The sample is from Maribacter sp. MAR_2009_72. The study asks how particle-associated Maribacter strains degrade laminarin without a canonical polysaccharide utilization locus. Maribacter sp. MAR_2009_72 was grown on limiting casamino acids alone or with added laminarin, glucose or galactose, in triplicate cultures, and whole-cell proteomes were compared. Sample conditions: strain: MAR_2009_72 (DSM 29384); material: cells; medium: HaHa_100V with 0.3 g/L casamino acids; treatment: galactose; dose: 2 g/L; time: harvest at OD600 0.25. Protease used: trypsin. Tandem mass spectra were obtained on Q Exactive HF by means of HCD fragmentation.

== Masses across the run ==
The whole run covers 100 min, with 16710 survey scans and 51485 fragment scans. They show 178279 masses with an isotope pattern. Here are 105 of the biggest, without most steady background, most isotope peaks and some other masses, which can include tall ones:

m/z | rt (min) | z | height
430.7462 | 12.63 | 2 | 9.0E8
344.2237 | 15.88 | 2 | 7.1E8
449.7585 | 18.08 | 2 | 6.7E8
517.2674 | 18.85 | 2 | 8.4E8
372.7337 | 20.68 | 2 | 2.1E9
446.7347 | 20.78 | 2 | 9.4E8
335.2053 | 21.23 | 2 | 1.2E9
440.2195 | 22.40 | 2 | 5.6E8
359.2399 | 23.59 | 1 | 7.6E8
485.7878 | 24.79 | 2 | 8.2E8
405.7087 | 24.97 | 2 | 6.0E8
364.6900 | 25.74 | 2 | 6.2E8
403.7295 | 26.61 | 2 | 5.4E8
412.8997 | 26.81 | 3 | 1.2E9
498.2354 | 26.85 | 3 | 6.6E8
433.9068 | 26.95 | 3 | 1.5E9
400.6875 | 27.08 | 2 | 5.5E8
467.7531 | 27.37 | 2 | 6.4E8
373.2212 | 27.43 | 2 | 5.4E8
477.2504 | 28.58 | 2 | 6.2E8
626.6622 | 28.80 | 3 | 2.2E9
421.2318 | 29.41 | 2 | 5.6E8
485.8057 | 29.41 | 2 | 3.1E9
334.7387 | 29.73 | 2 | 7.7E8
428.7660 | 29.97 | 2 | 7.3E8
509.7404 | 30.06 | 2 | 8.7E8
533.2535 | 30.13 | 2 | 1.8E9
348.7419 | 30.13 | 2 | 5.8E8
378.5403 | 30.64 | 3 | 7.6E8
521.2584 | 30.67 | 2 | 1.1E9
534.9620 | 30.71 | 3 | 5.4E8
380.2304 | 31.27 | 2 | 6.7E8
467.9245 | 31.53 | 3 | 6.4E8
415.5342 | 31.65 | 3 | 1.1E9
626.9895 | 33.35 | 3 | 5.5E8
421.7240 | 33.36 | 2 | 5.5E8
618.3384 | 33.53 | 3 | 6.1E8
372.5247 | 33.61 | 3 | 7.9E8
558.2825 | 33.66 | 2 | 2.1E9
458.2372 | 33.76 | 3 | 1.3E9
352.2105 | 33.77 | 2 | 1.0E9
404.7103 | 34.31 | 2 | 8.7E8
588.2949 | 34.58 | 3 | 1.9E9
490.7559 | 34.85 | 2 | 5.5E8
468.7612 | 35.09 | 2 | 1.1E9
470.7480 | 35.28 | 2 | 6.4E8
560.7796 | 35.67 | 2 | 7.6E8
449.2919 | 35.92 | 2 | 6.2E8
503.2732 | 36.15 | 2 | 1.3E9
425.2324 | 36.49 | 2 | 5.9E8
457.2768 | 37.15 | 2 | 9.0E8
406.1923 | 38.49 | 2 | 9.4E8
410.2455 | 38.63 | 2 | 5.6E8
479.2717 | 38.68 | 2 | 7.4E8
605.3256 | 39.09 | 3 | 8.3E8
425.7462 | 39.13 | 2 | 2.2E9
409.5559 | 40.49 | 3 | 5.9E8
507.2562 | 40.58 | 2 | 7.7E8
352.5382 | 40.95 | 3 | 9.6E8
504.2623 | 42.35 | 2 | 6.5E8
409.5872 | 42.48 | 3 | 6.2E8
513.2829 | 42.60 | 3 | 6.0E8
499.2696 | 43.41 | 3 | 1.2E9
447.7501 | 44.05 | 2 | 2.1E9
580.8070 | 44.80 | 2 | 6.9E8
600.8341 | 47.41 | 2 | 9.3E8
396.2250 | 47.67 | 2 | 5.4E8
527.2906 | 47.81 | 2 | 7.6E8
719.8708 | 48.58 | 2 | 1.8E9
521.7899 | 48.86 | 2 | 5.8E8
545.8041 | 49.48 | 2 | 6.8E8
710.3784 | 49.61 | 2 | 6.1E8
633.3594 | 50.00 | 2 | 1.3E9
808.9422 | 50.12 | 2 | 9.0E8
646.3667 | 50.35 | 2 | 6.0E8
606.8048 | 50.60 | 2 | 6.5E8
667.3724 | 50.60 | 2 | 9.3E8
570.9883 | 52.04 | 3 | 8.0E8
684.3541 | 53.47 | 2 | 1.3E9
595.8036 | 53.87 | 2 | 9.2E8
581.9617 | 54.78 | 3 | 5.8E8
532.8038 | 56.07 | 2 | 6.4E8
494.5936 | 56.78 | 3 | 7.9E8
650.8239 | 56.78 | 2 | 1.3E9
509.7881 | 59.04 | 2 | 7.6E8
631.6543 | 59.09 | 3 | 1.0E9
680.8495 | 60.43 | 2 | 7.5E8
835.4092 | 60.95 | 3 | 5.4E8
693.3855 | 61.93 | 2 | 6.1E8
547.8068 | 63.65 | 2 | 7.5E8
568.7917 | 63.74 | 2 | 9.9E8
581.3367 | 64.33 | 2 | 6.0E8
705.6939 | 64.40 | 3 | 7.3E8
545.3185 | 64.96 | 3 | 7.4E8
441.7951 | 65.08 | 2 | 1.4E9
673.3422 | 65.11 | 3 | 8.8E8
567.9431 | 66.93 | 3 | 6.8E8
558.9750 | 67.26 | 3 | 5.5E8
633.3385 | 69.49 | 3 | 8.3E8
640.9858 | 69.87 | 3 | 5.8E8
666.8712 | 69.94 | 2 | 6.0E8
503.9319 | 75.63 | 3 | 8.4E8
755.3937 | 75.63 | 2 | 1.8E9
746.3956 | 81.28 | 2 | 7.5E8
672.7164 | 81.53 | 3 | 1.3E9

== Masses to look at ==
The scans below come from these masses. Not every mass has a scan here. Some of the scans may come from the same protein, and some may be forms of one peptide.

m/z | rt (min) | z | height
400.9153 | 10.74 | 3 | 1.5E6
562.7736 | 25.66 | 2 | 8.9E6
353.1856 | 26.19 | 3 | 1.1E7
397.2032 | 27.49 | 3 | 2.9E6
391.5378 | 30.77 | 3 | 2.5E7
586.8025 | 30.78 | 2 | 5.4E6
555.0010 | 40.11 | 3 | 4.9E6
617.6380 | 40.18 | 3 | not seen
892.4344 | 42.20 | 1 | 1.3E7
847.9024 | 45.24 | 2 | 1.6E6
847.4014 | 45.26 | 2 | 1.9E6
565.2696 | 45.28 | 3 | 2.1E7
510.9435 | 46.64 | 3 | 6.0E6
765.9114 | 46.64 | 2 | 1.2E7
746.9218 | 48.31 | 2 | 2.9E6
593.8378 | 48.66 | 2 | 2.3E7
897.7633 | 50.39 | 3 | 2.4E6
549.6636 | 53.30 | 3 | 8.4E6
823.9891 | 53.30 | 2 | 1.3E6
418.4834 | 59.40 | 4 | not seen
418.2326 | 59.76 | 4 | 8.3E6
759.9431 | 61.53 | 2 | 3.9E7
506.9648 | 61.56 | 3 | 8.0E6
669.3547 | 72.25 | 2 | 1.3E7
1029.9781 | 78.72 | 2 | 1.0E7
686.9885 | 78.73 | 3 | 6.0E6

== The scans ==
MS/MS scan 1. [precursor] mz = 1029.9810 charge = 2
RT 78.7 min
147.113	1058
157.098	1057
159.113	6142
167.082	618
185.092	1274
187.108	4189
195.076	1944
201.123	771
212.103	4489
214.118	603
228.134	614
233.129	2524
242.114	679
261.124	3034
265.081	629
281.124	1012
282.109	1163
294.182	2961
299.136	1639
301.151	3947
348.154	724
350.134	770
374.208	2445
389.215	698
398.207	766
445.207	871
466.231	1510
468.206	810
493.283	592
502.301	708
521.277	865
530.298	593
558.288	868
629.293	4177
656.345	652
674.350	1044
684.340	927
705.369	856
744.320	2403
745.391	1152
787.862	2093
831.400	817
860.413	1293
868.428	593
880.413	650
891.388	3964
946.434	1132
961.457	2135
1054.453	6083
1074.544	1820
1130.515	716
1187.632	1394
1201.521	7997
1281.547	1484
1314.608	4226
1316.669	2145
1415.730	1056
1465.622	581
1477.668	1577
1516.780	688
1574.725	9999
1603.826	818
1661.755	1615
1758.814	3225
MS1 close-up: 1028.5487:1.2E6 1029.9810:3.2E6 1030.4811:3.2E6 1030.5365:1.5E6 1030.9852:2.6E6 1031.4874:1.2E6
Proposed peptide: SVNPSPYLFYFDYGDFK
Est. probability: 0.99
From: Anthranilate synthase component 1 (SAMN05192540_0209, A0A1H4J8G3, Maribacter dokdonensis)
Fragment assignments:
m/z 147.113: y1
m/z 157.098: int. PS-CO
m/z 159.113: a2
m/z 167.082: int. PS-H2O
m/z 185.092: int. PS
m/z 187.108: b2
m/z 212.103: int. NP
m/z 214.118: int. VN
m/z 233.129: int. PY-CO
m/z 261.124: int. PY
m/z 281.124: int. NPS-H2O
m/z 294.182: y2
m/z 299.136: int. NPS
m/z 301.151: b3
m/z 348.154: int. SPY
m/z 374.208: int. PYL
m/z 398.207: b4
m/z 445.207: int. PSPY
m/z 466.231: y4
m/z 468.206: b5-NH3
m/z 521.277: int. PYLF
m/z 629.293: y5
m/z 684.340: int. PYLFY
m/z 744.320: y6
m/z 787.862: y12^2
m/z 891.388: y7
m/z 1054.453: y8
m/z 1201.521: y9
m/z 1314.608: y10
m/z 1477.668: y11
m/z 1574.725: y12
m/z 1661.755: y13
m/z 1758.814: y14

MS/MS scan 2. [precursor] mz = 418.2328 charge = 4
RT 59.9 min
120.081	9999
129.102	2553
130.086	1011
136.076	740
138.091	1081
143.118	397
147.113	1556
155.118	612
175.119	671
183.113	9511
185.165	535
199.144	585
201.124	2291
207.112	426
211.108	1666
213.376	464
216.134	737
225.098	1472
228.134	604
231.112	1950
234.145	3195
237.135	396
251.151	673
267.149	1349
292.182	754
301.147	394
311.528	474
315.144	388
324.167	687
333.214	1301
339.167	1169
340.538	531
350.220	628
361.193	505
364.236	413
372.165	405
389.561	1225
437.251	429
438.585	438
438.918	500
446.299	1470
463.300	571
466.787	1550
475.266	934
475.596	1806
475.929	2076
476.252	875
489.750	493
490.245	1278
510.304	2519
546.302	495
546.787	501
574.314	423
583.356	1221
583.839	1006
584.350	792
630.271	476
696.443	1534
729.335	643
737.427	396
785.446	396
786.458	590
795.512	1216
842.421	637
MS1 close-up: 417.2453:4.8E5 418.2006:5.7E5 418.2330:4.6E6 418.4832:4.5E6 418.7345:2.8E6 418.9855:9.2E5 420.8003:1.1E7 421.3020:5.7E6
Proposed peptide: EVQFFSHVIHLVSK
Est. probability: 0.99
From: Anthranilate synthase component 1 (SAMN05192540_0209, A0A1H4J8G3, Maribacter dokdonensis)
Fragment assignments:
m/z 120.081: imm F
m/z 129.102: y1-H2O
m/z 130.086: y1-NH3
m/z 147.113: y1
m/z 201.124: a2
m/z 211.108: b2-H2O
m/z 216.134: y2-H2O
m/z 225.098: int. SH
m/z 228.134: int. VQ
m/z 234.145: y2
m/z 237.135: int. HV
m/z 251.151: int. IH
m/z 292.182: y5^2
m/z 311.528: y8^3
m/z 324.167: int. SHV
m/z 333.214: y3
m/z 339.167: b3-H2O
m/z 340.538: y9^3
m/z 350.220: int. HVI
m/z 364.236: int. IHL
m/z 372.165: int. FSH
m/z 389.561: y10^3
m/z 437.251: int. SHVI
m/z 438.585: y11^3
m/z 438.918: y11^3 iso1
m/z 446.299: y4
m/z 463.300: int. VIHL
m/z 466.787: y8^2
m/z 510.304: y9^2
m/z 583.356: y5
m/z 583.839: y10^2
m/z 696.443: y6
m/z 795.512: y7

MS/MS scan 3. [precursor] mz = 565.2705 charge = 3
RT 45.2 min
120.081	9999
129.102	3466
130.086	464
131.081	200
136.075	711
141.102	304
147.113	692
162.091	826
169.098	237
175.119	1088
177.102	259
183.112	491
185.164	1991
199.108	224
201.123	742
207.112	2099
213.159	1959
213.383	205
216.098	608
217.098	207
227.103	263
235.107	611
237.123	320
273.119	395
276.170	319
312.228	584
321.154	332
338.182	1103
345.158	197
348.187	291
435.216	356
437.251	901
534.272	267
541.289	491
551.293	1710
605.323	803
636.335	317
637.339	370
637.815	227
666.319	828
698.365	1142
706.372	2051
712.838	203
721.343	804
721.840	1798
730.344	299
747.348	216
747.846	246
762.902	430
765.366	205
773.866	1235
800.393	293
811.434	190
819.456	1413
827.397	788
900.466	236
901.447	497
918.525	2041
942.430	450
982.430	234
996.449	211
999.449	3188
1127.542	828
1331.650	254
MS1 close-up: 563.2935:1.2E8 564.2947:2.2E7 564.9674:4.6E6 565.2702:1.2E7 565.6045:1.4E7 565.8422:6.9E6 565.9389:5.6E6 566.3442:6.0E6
Proposed peptide: FSQGFKGDEFNVYR
Est. probability: 0.99
From: Anthranilate synthase component 1 (SAMN05192540_0209, A0A1H4J8G3, Maribacter dokdonensis)
Fragment assignments:
m/z 120.081: imm F
m/z 136.075: imm Y
m/z 175.119: y1
m/z 207.112: a2
m/z 216.098: int. SQ
m/z 217.098: b2-H2O
m/z 235.107: b2
m/z 273.119: int. SQG
m/z 276.170: int. FK
m/z 321.154: y2-NH3
m/z 338.182: y2
m/z 345.158: b3-H2O
m/z 437.251: y3
m/z 534.272: y4-NH3
m/z 551.293: y4
m/z 637.815: y10^2
m/z 666.319: y11^2
m/z 698.365: y5
m/z 721.343: y12-H2O^2
m/z 721.840: y12-NH3^2
m/z 730.344: y12^2
m/z 765.366: y13-NH3^2
m/z 773.866: y13^2
m/z 827.397: y6
m/z 942.430: y7
m/z 982.430: y8-NH3
m/z 996.449: b9
m/z 999.449: y8
m/z 1127.542: y9
m/z 1331.650: y11

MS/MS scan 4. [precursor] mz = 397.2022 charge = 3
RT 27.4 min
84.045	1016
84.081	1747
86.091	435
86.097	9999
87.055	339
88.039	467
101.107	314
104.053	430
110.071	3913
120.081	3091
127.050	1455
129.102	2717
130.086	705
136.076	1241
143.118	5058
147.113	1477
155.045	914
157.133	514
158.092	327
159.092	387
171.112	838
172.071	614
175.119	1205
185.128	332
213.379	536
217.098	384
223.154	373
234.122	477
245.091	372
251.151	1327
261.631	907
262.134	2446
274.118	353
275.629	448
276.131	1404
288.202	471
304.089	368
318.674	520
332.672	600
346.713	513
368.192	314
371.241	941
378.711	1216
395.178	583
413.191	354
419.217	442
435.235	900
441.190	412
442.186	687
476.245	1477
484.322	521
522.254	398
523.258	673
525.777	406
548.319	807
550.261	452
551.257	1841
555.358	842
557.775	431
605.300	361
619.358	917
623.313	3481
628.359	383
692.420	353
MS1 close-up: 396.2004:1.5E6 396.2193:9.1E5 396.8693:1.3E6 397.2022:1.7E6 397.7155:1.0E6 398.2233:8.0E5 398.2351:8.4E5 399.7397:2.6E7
Proposed peptide: GNFNHAIM[Oxidation]IR isolated at M+1
Est. probability: 0.90
From: Anthranilate synthase component 1 (SAMN05192540_0209, A0A1H4J8G3, Maribacter dokdonensis)
Fragment assignments:
m/z 86.097: imm L/I
m/z 87.055: imm N
m/z 104.053: imm M
m/z 110.071: imm H
m/z 120.081: imm F
m/z 155.045: b2-NH3
m/z 158.092: y1-NH3
m/z 172.071: b2
m/z 175.119: y1
m/z 288.202: y2
m/z 346.713: y6-CH4SO^2
m/z 371.241: y3-CH4SO
m/z 378.711: y6^2
m/z 435.235: y3
m/z 484.322: y4-CH4SO
m/z 548.319: y4
m/z 555.358: y5-CH4SO
m/z 557.775: y9-NH3^2
m/z 619.358: y5
m/z 692.420: y6-CH4SO

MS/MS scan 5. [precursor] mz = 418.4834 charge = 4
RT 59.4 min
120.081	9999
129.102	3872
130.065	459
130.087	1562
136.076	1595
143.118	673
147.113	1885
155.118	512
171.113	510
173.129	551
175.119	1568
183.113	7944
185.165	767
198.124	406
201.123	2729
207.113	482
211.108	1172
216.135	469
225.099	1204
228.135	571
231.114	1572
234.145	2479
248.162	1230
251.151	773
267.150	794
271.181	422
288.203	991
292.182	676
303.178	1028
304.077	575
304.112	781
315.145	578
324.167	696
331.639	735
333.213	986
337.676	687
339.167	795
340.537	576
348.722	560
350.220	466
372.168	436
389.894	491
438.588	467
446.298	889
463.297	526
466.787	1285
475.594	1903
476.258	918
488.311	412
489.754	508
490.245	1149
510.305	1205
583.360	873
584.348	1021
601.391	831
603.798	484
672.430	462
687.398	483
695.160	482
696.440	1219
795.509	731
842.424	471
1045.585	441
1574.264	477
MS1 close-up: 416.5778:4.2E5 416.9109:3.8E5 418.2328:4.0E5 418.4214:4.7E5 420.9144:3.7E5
Proposed peptide: EVQFFSHVIHLVSK isolated at M+1
Est. probability: 0.99
From: Anthranilate synthase component 1 (SAMN05192540_0209, A0A1H4J8G3, Maribacter dokdonensis)
Fragment assignments:
m/z 120.081: imm F
m/z 129.102: y1-H2O
m/z 130.087: y1-NH3
m/z 147.113: y1
m/z 201.123: a2
m/z 211.108: b2-H2O
m/z 216.135: y2-H2O
m/z 225.099: int. SH
m/z 228.135: int. VQ
m/z 234.145: y2
m/z 251.151: int. IH
m/z 292.182: y5^2
m/z 324.167: int. SHV
m/z 333.213: y3
m/z 339.167: b3-H2O
m/z 340.537: y9^3
m/z 348.722: y6^2
m/z 350.220: int. HVI
m/z 372.168: int. FSH
m/z 438.588: y11^3
m/z 446.298: y4
m/z 466.787: y8^2
m/z 510.305: y9^2
m/z 583.360: y5
m/z 696.440: y6
m/z 795.509: y7

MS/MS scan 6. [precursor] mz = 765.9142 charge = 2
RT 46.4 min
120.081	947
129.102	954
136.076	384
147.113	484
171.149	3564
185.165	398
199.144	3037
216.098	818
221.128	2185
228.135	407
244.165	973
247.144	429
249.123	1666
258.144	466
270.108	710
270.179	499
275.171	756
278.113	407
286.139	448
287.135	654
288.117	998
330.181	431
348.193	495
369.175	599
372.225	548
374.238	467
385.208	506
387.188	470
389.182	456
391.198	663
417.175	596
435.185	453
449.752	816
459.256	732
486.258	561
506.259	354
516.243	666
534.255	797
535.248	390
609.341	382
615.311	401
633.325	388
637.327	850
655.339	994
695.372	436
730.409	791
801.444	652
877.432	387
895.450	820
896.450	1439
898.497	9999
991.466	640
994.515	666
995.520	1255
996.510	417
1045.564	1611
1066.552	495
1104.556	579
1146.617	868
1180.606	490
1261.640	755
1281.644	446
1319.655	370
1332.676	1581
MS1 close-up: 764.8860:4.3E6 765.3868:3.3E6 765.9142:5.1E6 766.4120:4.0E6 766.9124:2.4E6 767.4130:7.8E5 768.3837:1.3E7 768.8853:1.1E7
Proposed peptide: VVADTFPAGTLSGAPK
Est. probability: 0.99
From: Anthranilate synthase component 1 (SAMN05192540_0209, A0A1H4J8G3, Maribacter dokdonensis)
Fragment assignments:
m/z 120.081: imm F
m/z 129.102: y1-H2O
m/z 147.113: y1
m/z 171.149: a2
m/z 199.144: b2
m/z 216.098: int. SGA
m/z 221.128: int. TF-CO
m/z 244.165: y2
m/z 249.123: int. TF
m/z 258.144: int. LSG
m/z 270.108: int. ADT-H2O
m/z 270.179: b3
m/z 286.139: int. VAD
m/z 288.117: int. ADT
m/z 372.225: y4
m/z 385.208: b4
m/z 387.188: int. VADT
m/z 435.185: int. ADTF
m/z 449.752: y10^2
m/z 459.256: y5
m/z 486.258: b5
m/z 615.311: b6-H2O
m/z 633.325: b6
m/z 730.409: y8
m/z 801.444: y9
m/z 898.497: y10
m/z 1045.564: y11
m/z 1146.617: y12
m/z 1261.640: y13
m/z 1332.676: y14

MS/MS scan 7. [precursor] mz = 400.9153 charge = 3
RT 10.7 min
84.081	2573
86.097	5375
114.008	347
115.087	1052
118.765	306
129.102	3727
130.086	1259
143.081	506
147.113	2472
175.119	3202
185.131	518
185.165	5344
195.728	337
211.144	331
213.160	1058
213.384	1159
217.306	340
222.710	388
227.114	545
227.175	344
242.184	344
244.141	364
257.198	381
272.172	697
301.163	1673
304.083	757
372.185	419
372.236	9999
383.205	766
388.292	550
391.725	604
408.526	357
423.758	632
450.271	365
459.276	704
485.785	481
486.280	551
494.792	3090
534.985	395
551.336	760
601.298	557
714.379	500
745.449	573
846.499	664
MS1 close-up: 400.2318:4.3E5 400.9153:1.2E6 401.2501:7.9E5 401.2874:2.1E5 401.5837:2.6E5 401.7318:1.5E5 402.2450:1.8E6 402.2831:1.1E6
Proposed peptide: VIAATNKDLKK
Est. probability: 0.99
Fragment assignments:
m/z 84.081: imm K-NH3
m/z 86.097: imm L/I
m/z 115.087: int. AA-CO
m/z 129.102: y1-H2O
m/z 130.086: y1-NH3
m/z 143.081: int. AA
m/z 147.113: y1
m/z 185.131: int. IA
m/z 185.165: a2
m/z 213.160: b2
m/z 242.184: int. LK
m/z 257.198: y2-H2O
m/z 388.292: y3
m/z 423.758: y7^2
m/z 450.271: y8-H2O^2
m/z 459.276: y8^2
m/z 485.785: y9-H2O^2
m/z 486.280: y9-NH3^2
m/z 494.792: y9^2
m/z 551.336: y10^2
m/z 745.449: y6
m/z 846.499: y7

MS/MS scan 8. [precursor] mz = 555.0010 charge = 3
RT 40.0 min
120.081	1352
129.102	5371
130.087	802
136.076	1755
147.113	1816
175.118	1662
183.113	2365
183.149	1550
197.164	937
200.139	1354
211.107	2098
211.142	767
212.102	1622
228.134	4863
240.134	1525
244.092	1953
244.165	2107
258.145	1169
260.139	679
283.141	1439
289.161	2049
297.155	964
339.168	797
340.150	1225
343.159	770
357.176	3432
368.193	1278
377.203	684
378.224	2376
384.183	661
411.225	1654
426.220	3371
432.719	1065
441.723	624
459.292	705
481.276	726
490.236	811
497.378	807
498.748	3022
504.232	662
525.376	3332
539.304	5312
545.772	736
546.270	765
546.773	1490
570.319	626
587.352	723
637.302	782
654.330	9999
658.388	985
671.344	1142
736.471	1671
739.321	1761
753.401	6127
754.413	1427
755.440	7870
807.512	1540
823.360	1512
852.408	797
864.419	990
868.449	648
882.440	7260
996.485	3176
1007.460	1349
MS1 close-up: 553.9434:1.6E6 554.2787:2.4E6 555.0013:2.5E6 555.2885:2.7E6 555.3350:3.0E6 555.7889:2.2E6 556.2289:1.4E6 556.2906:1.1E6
Proposed peptide: KIIGIPNATPAQALQK
Est. probability: 0.99
Fragment assignments:
m/z 129.102: y1-H2O
m/z 130.087: y1-NH3
m/z 147.113: y1
m/z 258.145: y2-NH3
m/z 378.224: y7^2
m/z 459.292: y4
m/z 497.378: a5
m/z 525.376: b5
m/z 570.319: y5-NH3
m/z 587.352: y5
m/z 658.388: y6
m/z 736.471: b7
m/z 755.440: y7
m/z 807.512: b8

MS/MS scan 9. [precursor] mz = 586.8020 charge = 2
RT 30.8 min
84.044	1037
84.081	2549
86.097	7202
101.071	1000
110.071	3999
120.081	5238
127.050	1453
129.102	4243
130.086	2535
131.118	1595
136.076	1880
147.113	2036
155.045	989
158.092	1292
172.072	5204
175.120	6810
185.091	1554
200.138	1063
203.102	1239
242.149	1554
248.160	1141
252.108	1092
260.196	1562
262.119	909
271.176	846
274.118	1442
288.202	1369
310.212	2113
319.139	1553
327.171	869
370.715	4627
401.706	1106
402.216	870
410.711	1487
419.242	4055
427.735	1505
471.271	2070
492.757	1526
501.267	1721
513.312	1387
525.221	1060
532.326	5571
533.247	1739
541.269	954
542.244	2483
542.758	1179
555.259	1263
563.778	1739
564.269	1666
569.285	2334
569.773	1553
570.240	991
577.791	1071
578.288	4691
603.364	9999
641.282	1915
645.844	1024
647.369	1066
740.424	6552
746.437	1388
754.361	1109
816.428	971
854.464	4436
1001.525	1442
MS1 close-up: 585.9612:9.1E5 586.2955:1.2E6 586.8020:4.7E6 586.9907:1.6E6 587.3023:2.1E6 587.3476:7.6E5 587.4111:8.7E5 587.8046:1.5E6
Proposed peptide: GNFNHAIMIR
Est. probability: 0.99
From: Anthranilate synthase component 1 (SAMN05192540_0209, A0A1H4J8G3, Maribacter dokdonensis)
Fragment assignments:
m/z 86.097: imm L/I
m/z 110.071: imm H
m/z 120.081: imm F
m/z 155.045: b2-NH3
m/z 158.092: y1-NH3
m/z 172.072: b2
m/z 175.120: y1
m/z 252.108: int. NH
m/z 262.119: int. NF
m/z 271.176: y2-NH3
m/z 288.202: y2
m/z 319.139: b3
m/z 370.715: y6^2
m/z 402.216: y3-NH3
m/z 419.242: y3
m/z 427.735: y7^2
m/z 492.757: y8-NH3^2
m/z 501.267: y8^2
m/z 532.326: y4
m/z 542.244: a5
m/z 570.240: b5
m/z 577.791: precursor-H2O^2
m/z 578.288: precursor-NH3^2
m/z 603.364: y5
m/z 641.282: b6
m/z 740.424: y6
m/z 754.361: b7
m/z 854.464: y7
m/z 1001.525: y8

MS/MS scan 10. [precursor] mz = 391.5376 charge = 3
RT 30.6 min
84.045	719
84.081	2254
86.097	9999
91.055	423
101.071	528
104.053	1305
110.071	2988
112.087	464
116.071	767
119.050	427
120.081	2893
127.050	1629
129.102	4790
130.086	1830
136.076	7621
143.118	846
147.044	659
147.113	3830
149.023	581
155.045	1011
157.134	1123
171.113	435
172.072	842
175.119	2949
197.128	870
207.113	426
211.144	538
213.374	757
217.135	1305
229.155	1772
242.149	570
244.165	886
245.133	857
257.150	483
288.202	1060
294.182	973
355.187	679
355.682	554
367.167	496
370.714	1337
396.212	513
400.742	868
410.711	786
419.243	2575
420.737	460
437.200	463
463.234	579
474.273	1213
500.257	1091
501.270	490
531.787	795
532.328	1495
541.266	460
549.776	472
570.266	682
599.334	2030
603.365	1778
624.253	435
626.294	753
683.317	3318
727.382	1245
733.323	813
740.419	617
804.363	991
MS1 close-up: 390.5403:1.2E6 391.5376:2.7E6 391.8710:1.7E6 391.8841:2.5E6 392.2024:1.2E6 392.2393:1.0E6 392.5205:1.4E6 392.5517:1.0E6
Same neutral mass as scan 9, at another charge and at about the same time. Recurring here: that scan's y1, y2, y3, y4, y5, y6, y6^2 and y8^2.
Proposed peptide: GNFNHAIMIR
Est. probability: 0.99
From: Anthranilate synthase component 1 (SAMN05192540_0209, A0A1H4J8G3, Maribacter dokdonensis)
Fragment assignments:
m/z 86.097: imm L/I
m/z 104.053: imm M
m/z 110.071: imm H
m/z 112.087: imm R-NH3
m/z 120.081: imm F
m/z 155.045: b2-NH3
m/z 172.072: b2
m/z 175.119: y1
m/z 288.202: y2
m/z 370.714: y6^2
m/z 419.243: y3
m/z 501.270: y8^2
m/z 532.328: y4
m/z 549.776: y9-NH3^2
m/z 603.365: y5
m/z 624.253: b6-NH3
m/z 740.419: y6

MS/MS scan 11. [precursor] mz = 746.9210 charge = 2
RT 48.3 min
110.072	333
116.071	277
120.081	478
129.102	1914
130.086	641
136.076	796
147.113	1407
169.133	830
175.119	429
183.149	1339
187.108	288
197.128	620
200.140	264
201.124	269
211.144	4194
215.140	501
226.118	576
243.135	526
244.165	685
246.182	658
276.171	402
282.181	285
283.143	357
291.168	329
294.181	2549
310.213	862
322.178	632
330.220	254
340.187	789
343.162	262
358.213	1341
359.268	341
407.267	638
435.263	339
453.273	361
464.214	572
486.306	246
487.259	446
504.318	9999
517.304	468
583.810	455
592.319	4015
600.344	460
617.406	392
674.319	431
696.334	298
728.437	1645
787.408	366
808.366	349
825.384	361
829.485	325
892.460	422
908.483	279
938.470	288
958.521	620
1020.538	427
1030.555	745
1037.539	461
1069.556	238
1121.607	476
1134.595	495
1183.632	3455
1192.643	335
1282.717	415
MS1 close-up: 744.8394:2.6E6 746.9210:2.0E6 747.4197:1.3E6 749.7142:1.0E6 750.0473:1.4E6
Proposed peptide: IPVPQENNLELVK
Est. probability: 0.99
Fragment assignments:
m/z 129.102: y1-H2O
m/z 130.086: y1-NH3
m/z 147.113: y1
m/z 183.149: a2
m/z 211.144: b2
m/z 246.182: y2
m/z 294.181: int. PVP
m/z 310.213: b3
m/z 359.268: y3
m/z 407.267: b4
m/z 517.304: b5-H2O
m/z 583.810: y10-NH3^2
m/z 592.319: y10^2
m/z 696.334: int. PQENNL
m/z 829.485: y7
m/z 892.460: b8
m/z 958.521: y8
m/z 1069.556: y9-NH3
m/z 1134.595: b10
m/z 1183.632: y10
m/z 1282.717: y11

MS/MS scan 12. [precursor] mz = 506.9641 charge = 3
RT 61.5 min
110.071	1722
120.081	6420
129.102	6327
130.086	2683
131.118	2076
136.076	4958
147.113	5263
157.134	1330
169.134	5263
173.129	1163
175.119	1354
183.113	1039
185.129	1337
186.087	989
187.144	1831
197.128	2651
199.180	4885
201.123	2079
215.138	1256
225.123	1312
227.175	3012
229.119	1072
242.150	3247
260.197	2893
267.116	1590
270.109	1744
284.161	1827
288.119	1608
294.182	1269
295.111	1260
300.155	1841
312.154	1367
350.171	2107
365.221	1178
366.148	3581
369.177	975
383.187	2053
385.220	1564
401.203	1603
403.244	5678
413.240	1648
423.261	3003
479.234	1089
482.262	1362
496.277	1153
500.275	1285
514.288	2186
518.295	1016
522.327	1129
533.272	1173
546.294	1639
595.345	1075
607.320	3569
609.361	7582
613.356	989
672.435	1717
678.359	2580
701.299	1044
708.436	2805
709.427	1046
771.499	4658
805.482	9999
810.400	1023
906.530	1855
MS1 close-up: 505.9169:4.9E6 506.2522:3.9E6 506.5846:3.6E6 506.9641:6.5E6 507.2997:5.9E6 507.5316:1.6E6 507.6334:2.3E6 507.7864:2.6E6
Proposed peptide: ILADTVTPVSVYLK
Est. probability: 0.99
From: Anthranilate synthase component 1 (SAMN05192540_0209, A0A1H4J8G3, Maribacter dokdonensis)
Fragment assignments:
m/z 129.102: y1-H2O
m/z 130.086: y1-NH3
m/z 136.076: imm Y
m/z 147.113: y1
m/z 157.134: int. LA-CO
m/z 169.134: int. PV-CO
m/z 173.129: int. TV-CO
m/z 183.113: int. TV-H2O
m/z 185.129: int. LA
m/z 197.128: int. PV
m/z 199.180: a2
m/z 201.123: int. TV
m/z 227.175: b2
m/z 260.197: y2
m/z 270.109: int. ADT-H2O
m/z 284.161: int. PVS
m/z 288.119: int. ADT
m/z 300.155: int. LAD
m/z 350.171: int. SVY
m/z 401.203: int. LADT
m/z 403.244: y7^2
m/z 413.240: b4
m/z 423.261: y3
m/z 496.277: b5-H2O
m/z 514.288: b5
m/z 522.327: y4
m/z 546.294: int. PVSVY
m/z 595.345: b6-H2O
m/z 609.361: y5
m/z 613.356: b6
m/z 708.436: y6
m/z 805.482: y7
m/z 906.530: y8
Probably mixed in: MYAIVEMAGQQFK [z=3] - y2 294.182, b2 295.111, b3 366.148, b4 479.234, y5 607.320, y6 678.359

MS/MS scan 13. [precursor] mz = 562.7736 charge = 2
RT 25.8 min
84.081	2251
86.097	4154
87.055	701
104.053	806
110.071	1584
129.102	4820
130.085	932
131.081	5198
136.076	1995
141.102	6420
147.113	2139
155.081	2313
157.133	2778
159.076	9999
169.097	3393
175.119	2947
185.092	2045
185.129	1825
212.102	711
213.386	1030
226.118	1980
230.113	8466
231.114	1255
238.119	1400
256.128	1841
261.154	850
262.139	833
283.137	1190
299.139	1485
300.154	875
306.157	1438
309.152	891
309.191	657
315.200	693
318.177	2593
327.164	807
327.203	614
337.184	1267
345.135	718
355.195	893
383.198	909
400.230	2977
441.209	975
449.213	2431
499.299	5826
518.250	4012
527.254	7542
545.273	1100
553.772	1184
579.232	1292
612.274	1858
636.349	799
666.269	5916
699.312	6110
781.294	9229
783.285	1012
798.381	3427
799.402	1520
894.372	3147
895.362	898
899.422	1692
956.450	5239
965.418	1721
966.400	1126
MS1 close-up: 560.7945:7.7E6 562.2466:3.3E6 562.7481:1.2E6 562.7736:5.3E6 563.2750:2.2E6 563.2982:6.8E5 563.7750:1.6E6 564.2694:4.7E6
Proposed peptide: APGTVSYMGNK
Est. probability: 0.99
Fragment assignments:
m/z 84.081: imm K-NH3
m/z 87.055: imm N
m/z 104.053: imm M
m/z 129.102: y1-H2O
m/z 130.085: y1-NH3
m/z 136.076: imm Y
m/z 141.102: a2
m/z 147.113: y1
m/z 169.097: b2
m/z 226.118: b3
m/z 238.119: int. PGT-H2O
m/z 256.128: int. PGT
m/z 261.154: y2
m/z 309.152: b4-H2O
m/z 318.177: y3
m/z 327.164: b4
m/z 355.195: int. PGTV
m/z 441.209: y8-H2O^2
m/z 449.213: y4
m/z 518.250: y10-H2O^2
m/z 527.254: y10^2
m/z 553.772: precursor-H2O^2
m/z 612.274: y5
m/z 699.312: y6
m/z 798.381: y7
m/z 899.422: y8
m/z 956.450: y9

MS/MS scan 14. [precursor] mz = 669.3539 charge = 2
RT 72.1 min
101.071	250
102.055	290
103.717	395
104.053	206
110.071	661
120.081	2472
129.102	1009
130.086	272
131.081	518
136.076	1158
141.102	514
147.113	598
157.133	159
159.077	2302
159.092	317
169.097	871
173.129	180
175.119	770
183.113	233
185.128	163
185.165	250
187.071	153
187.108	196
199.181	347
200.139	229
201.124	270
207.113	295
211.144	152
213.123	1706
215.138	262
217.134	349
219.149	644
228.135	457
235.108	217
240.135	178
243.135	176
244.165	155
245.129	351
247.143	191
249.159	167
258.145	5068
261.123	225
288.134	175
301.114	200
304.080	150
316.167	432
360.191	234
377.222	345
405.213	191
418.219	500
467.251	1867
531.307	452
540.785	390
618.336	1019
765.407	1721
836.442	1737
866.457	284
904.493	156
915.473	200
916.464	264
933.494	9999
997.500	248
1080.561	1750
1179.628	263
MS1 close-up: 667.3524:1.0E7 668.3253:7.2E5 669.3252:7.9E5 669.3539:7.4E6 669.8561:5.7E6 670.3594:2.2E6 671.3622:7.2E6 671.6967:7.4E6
Proposed peptide: SAVFPAFSLGWR
Est. probability: 0.99
Fragment assignments:
m/z 120.081: imm F
m/z 131.081: a2
m/z 141.102: int. PA-CO
m/z 159.077: b2
m/z 159.092: imm W
m/z 169.097: int. PA
m/z 173.129: int. SL-CO
m/z 175.119: y1
m/z 183.113: int. SL-H2O
m/z 201.124: int. SL
m/z 207.113: int. FS-CO
m/z 217.134: int. FP-CO
m/z 219.149: int. VF-CO
m/z 235.108: int. FS
m/z 240.135: b3-H2O
m/z 245.129: int. FP
m/z 247.143: int. VF
m/z 258.145: b3
m/z 316.167: int. FPA
m/z 405.213: b4
m/z 418.219: y3
m/z 467.251: y8^2
m/z 531.307: y4
m/z 540.785: y9^2
m/z 618.336: y5
m/z 765.407: y6
m/z 836.442: y7
m/z 916.464: y8-NH3
m/z 933.494: y8
m/z 1080.561: y9
m/z 1179.628: y10

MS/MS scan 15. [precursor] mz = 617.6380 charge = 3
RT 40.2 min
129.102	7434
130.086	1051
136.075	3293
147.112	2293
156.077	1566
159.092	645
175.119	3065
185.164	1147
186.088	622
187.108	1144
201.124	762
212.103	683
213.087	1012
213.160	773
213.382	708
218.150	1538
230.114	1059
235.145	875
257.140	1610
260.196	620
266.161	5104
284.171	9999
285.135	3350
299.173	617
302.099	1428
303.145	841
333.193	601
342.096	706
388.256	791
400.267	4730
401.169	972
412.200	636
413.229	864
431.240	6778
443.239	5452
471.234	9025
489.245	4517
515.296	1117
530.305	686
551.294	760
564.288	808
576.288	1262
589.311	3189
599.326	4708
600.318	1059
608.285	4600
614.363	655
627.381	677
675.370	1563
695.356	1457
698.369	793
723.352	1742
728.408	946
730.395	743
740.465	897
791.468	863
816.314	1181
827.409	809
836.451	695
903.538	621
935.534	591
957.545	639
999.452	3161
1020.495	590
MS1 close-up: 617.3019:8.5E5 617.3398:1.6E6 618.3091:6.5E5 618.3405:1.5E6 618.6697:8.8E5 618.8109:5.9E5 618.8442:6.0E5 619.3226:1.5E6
Proposed peptide: RFSQGFKGDEFNVYR isolated at M+1
Est. probability: 0.90
From: Anthranilate synthase component 1 (SAMN05192540_0209, A0A1H4J8G3, Maribacter dokdonensis)
Fragment assignments:
m/z 136.075: imm Y
m/z 175.119: y1
m/z 551.294: y4
m/z 564.288: y9^2
m/z 576.288: b5
m/z 698.369: y5
m/z 723.352: b6
m/z 827.409: y6
m/z 999.452: y8

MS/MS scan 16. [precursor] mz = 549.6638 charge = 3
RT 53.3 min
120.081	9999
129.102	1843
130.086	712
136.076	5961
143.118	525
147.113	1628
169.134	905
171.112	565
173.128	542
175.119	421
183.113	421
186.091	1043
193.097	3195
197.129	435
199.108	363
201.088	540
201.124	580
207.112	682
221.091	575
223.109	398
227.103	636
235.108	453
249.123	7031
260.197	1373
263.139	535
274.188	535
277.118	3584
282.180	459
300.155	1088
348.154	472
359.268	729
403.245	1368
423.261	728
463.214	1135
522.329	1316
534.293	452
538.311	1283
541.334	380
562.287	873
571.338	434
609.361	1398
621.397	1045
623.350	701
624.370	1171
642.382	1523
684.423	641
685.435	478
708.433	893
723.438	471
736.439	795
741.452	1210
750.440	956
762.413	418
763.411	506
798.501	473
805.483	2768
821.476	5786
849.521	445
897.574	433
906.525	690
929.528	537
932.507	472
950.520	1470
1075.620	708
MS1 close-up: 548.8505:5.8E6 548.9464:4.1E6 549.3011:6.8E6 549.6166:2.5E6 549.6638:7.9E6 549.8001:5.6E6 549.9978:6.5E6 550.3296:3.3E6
Relative to scan 12, the neutral mass is about 128.10 Da heavier. Recurring here: that scan's y2, y3, y4, y5, y6, y7, y7^2 and y8. Shifted by that mass: that scan's b4 to 541.334 (b5 here), b5 to 642.382 (b6 here), b6 to 741.452 (b7 here).
Proposed peptide: KILADTVTPVSVYLK
Est. probability: 0.99
From: Anthranilate synthase component 1 (SAMN05192540_0209, A0A1H4J8G3, Maribacter dokdonensis)
Fragment assignments:
m/z 129.102: y1-H2O
m/z 130.086: y1-NH3
m/z 136.076: imm Y
m/z 147.113: y1
m/z 169.134: b3-H2O^2
m/z 260.197: y2
m/z 300.155: int. LAD
m/z 403.245: y7^2
m/z 423.261: y3
m/z 522.329: y4
m/z 541.334: b5
m/z 609.361: y5
m/z 624.370: b6-H2O
m/z 642.382: b6
m/z 708.433: y6
m/z 723.438: b7-H2O
m/z 741.452: b7
m/z 805.483: y7
m/z 906.525: y8
Probably mixed in: FEAEVYVLK [z=2] - b2 277.118, b3 348.154, y3 359.268, y5 621.397, y6 750.440, y7 821.476, y8 950.520

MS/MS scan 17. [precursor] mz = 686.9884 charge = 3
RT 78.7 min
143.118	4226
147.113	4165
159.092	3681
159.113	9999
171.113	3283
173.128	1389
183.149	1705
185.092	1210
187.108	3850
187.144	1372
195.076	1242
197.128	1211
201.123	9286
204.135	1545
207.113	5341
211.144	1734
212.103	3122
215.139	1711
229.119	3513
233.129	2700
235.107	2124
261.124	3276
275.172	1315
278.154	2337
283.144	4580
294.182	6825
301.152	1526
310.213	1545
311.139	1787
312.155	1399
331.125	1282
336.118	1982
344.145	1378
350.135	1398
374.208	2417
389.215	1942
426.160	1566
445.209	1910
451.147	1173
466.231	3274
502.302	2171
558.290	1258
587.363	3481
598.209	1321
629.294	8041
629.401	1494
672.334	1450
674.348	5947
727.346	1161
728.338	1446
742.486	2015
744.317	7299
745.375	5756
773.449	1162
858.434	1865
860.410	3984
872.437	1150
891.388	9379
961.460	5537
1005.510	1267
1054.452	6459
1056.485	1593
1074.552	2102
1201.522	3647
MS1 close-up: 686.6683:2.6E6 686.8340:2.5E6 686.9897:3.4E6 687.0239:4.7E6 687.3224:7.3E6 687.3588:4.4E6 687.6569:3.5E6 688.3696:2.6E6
Same neutral mass as scan 1, at another charge and at about the same time. Recurring here: that scan's y1, y2, y4, y5, y6, y7, y8 and y9.
Proposed peptide: SVNPSPYLFYFDYGDFK
Est. probability: 0.99
From: Anthranilate synthase component 1 (SAMN05192540_0209, A0A1H4J8G3, Maribacter dokdonensis)
Fragment assignments:
m/z 147.113: y1
m/z 159.113: a2
m/z 187.108: b2
m/z 283.144: b3-H2O
m/z 294.182: y2
m/z 301.152: b3
m/z 336.118: int. DYG
m/z 374.208: int. PYL
m/z 445.209: int. PSPY
m/z 451.147: int. DYGD
m/z 466.231: y4
m/z 558.290: int. PSPYL
m/z 629.294: y5
m/z 727.346: b7-H2O
m/z 744.317: y6
m/z 858.434: b8
m/z 891.388: y7
m/z 1005.510: b9
m/z 1054.452: y8
m/z 1201.522: y9

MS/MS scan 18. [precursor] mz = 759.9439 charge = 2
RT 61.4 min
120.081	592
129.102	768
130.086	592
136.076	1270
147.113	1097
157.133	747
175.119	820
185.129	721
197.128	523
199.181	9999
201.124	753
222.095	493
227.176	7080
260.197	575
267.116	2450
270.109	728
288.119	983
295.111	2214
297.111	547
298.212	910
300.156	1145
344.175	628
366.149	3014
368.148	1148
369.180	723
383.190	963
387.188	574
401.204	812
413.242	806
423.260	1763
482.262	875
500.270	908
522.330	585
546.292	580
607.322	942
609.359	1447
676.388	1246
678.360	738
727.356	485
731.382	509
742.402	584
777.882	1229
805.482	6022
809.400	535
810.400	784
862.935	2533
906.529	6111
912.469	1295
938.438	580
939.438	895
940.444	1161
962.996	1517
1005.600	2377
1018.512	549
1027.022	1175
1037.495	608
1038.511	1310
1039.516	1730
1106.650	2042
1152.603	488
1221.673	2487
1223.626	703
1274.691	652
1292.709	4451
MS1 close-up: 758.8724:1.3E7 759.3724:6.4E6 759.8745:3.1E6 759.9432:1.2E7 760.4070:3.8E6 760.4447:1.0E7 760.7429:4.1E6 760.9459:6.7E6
Same neutral mass as scan 12, in a different charge state and at about the same time. Recurring here: scan 12's b4, y1, y2, y3, y4, y5, y7 and y8.
Proposed peptide: ILADTVTPVSVYLK
Est. probability: 0.99
From: Anthranilate synthase component 1 (SAMN05192540_0209, A0A1H4J8G3, Maribacter dokdonensis)
Fragment assignments:
m/z 129.102: y1-H2O
m/z 130.086: y1-NH3
m/z 136.076: imm Y
m/z 147.113: y1
m/z 157.133: int. LA-CO
m/z 185.129: int. LA
m/z 197.128: int. PV
m/z 199.181: a2
m/z 201.124: int. TV
m/z 227.176: b2
m/z 260.197: y2
m/z 270.109: int. ADT-H2O
m/z 288.119: int. ADT
m/z 298.212: b3
m/z 300.156: int. LAD
m/z 387.188: int. ADTV
m/z 401.204: int. LADT
m/z 413.242: b4
m/z 423.260: y3
m/z 522.330: y4
m/z 546.292: int. PVSVY
m/z 609.359: y5
m/z 805.482: y7
m/z 906.529: y8
m/z 1005.600: y9
m/z 1106.650: y10
m/z 1221.673: y11
m/z 1274.691: y12-H2O
m/z 1292.709: y12
Probably mixed in: MYAIVEMAGQQFK [z=2] - b2 295.111, b3 366.149, y5 607.322, y6 678.360, y7 809.400, y8 938.438

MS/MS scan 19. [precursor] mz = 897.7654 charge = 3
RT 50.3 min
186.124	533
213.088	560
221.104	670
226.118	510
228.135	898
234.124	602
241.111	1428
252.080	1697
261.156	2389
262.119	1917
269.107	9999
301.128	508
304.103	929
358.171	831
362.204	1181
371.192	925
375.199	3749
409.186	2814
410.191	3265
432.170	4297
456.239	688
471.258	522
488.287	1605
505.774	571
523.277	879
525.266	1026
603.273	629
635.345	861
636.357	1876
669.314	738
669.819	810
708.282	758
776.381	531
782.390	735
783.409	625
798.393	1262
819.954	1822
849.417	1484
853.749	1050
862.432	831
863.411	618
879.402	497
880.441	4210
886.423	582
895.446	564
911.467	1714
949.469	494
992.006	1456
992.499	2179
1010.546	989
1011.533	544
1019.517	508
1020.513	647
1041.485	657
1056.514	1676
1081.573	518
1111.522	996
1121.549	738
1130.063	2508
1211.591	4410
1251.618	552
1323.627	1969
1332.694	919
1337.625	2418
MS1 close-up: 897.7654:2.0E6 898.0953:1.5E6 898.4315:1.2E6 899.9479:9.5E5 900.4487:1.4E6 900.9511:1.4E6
Proposed peptide: LHYQAGAGLVAASDPESELQETYNK
Est. probability: 0.90
From: Anthranilate synthase component 1 (SAMN05192540_0209, A0A1H4J8G3, Maribacter dokdonensis)
Fragment assignments:
m/z 261.156: y2
m/z 371.192: b7^2
m/z 456.239: b9^2
m/z 505.774: b10^2
m/z 525.266: y4
m/z 669.314: y11^2
m/z 669.819: y11^2 iso1
m/z 782.390: b16-NH3^2
m/z 798.393: b8
m/z 895.446: y7
m/z 911.467: b9
m/z 1010.546: b10
m/z 1019.517: b20^2
m/z 1081.573: b11
m/z 1111.522: y9
m/z 1337.625: y11
Probably mixed in: MHYFEGGGSIGRFPIATNETYTNK [z=3] - b2 269.107, y3 362.204, b3 432.170, b5 708.282, y9 1041.485, y11 1251.618

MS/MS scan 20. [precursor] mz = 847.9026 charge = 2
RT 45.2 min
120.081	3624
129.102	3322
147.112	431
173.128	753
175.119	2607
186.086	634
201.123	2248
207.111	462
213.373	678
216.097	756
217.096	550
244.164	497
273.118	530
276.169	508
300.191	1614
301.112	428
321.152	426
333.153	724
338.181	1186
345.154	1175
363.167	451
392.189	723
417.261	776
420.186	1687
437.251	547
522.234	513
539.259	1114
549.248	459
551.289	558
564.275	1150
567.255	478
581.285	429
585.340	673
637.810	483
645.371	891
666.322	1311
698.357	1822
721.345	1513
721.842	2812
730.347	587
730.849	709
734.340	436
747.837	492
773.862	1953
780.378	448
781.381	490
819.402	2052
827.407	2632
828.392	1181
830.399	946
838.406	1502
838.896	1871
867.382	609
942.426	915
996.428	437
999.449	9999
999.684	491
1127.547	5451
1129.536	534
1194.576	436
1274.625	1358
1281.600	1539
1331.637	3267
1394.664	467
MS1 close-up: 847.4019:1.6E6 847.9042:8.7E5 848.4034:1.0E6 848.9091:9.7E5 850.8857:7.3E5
Proposed peptide: FSQGFKGDEFNVYR isolated at M+1
Est. probability: 0.99
From: Anthranilate synthase component 1 (SAMN05192540_0209, A0A1H4J8G3, Maribacter dokdonensis)
Fragment assignments:
m/z 120.081: imm F
m/z 175.119: y1
m/z 186.086: int. QG
m/z 207.111: a2
m/z 216.097: int. SQ
m/z 217.096: b2-H2O
m/z 273.118: int. SQG
m/z 276.169: int. FK
m/z 321.152: y2-NH3
m/z 333.153: int. QGF
m/z 338.181: y2
m/z 345.154: b3-H2O
m/z 363.167: b3
m/z 392.189: a4
m/z 420.186: b4
m/z 437.251: y3
m/z 539.259: a5
m/z 549.248: b5-H2O
m/z 551.289: y4
m/z 564.275: y9^2
m/z 567.255: b5
m/z 637.810: y10^2
m/z 666.322: y11^2
m/z 698.357: y5
m/z 721.345: y12-H2O^2
m/z 721.842: y12-NH3^2
m/z 730.347: y12^2
m/z 730.849: y12^2 iso1
m/z 773.862: y13^2
m/z 827.407: y6
m/z 838.406: precursor-H2O^2
m/z 838.896: precursor-NH3^2
m/z 867.382: b8
m/z 942.426: y7
m/z 996.428: b9
m/z 999.449: y8
m/z 1127.547: y9
m/z 1274.625: y10
m/z 1331.637: y11

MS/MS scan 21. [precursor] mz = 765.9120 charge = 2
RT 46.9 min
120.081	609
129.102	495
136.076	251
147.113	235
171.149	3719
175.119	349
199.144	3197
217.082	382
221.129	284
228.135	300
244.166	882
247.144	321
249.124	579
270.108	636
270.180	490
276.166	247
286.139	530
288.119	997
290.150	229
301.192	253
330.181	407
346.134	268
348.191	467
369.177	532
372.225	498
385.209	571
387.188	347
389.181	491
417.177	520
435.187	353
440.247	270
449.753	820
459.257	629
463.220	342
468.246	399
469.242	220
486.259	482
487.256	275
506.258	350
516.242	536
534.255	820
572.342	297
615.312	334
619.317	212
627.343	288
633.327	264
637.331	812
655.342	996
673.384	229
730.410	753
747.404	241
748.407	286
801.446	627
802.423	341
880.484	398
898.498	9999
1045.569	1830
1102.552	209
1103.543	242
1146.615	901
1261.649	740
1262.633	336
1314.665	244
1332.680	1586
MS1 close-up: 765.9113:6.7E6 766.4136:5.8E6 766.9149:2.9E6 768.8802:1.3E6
Same precursor as scan 6. Recurring here: scan 6's y8, y9, y10, y10^2, y11, y12, y13 and y14.
Proposed peptide: VVADTFPAGTLSGAPK
Est. probability: 0.99
From: Anthranilate synthase component 1 (SAMN05192540_0209, A0A1H4J8G3, Maribacter dokdonensis)
Fragment assignments:
m/z 120.081: imm F
m/z 129.102: y1-H2O
m/z 147.113: y1
m/z 171.149: a2
m/z 199.144: b2
m/z 217.082: int. DT
m/z 221.129: int. TF-CO
m/z 244.166: y2
m/z 249.124: int. TF
m/z 270.108: int. ADT-H2O
m/z 270.180: b3
m/z 286.139: int. VAD
m/z 288.119: int. ADT
m/z 372.225: y4
m/z 385.209: b4
m/z 387.188: int. VADT
m/z 435.187: int. ADTF
m/z 440.247: int. PAGTL
m/z 449.753: y10^2
m/z 459.257: y5
m/z 468.246: b5-H2O
m/z 486.259: b5
m/z 572.342: y6
m/z 615.312: b6-H2O
m/z 633.327: b6
m/z 673.384: y7
m/z 730.410: y8
m/z 801.446: y9
m/z 880.484: y10-H2O
m/z 898.498: y10
m/z 1045.569: y11
m/z 1146.615: y12
m/z 1261.649: y13
m/z 1314.665: y14-H2O
m/z 1332.680: y14

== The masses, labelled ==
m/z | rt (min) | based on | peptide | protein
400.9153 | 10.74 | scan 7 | VIAATNKDLKK | -
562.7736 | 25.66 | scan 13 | APGTVSYMGNK | -
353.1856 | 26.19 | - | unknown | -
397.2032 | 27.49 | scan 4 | GNFNHAIM[Oxidation]IR isolated at M+1 | Anthranilate synthase component 1 (A0A1H4J8G3)
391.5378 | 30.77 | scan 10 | GNFNHAIMIR | Anthranilate synthase component 1 (A0A1H4J8G3)
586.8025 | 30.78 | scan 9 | GNFNHAIMIR | Anthranilate synthase component 1 (A0A1H4J8G3)
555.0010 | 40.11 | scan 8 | KIIGIPNATPAQALQK | -
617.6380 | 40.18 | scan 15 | RFSQGFKGDEFNVYR isolated at M+1 | Anthranilate synthase component 1 (A0A1H4J8G3)
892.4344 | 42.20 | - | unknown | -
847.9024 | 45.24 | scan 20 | FSQGFKGDEFNVYR isolated at M+1 | Anthranilate synthase component 1 (A0A1H4J8G3)
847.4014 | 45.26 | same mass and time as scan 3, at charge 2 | FSQGFKGDEFNVYR | Anthranilate synthase component 1 (A0A1H4J8G3)
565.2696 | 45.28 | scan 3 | FSQGFKGDEFNVYR | Anthranilate synthase component 1 (A0A1H4J8G3)
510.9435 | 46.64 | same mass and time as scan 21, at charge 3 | VVADTFPAGTLSGAPK | Anthranilate synthase component 1 (A0A1H4J8G3)
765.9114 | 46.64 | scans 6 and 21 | VVADTFPAGTLSGAPK | Anthranilate synthase component 1 (A0A1H4J8G3)
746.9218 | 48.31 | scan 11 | IPVPQENNLELVK | -
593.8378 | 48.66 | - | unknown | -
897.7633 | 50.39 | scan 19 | LHYQAGAGLVAASDPESELQETYNK | Anthranilate synthase component 1 (A0A1H4J8G3)
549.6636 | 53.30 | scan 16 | KILADTVTPVSVYLK | Anthranilate synthase component 1 (A0A1H4J8G3)
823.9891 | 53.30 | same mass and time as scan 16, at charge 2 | KILADTVTPVSVYLK | Anthranilate synthase component 1 (A0A1H4J8G3)
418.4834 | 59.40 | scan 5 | EVQFFSHVIHLVSK isolated at M+1 | Anthranilate synthase component 1 (A0A1H4J8G3)
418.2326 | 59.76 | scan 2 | EVQFFSHVIHLVSK | Anthranilate synthase component 1 (A0A1H4J8G3)
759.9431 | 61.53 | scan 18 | ILADTVTPVSVYLK | Anthranilate synthase component 1 (A0A1H4J8G3)
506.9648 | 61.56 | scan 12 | ILADTVTPVSVYLK | Anthranilate synthase component 1 (A0A1H4J8G3)
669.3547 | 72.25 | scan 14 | SAVFPAFSLGWR | -
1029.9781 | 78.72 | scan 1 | SVNPSPYLFYFDYGDFK | Anthranilate synthase component 1 (A0A1H4J8G3)
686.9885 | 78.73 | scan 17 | SVNPSPYLFYFDYGDFK | Anthranilate synthase component 1 (A0A1H4J8G3)

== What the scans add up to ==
- Scans 1, 2, 3, 4, 5, 6, 9, 10, 12, 15, 16, 17, 18, 19, 20 and 21: 9 peptides of Anthranilate synthase component 1 (SAMN05192540_0209, A0A1H4J8G3, Maribacter dokdonensis). These scans cover residues 11-25, 227-241, 245-261, 338-351, 365-380, 409-418 and 427-451 of its 465 residues.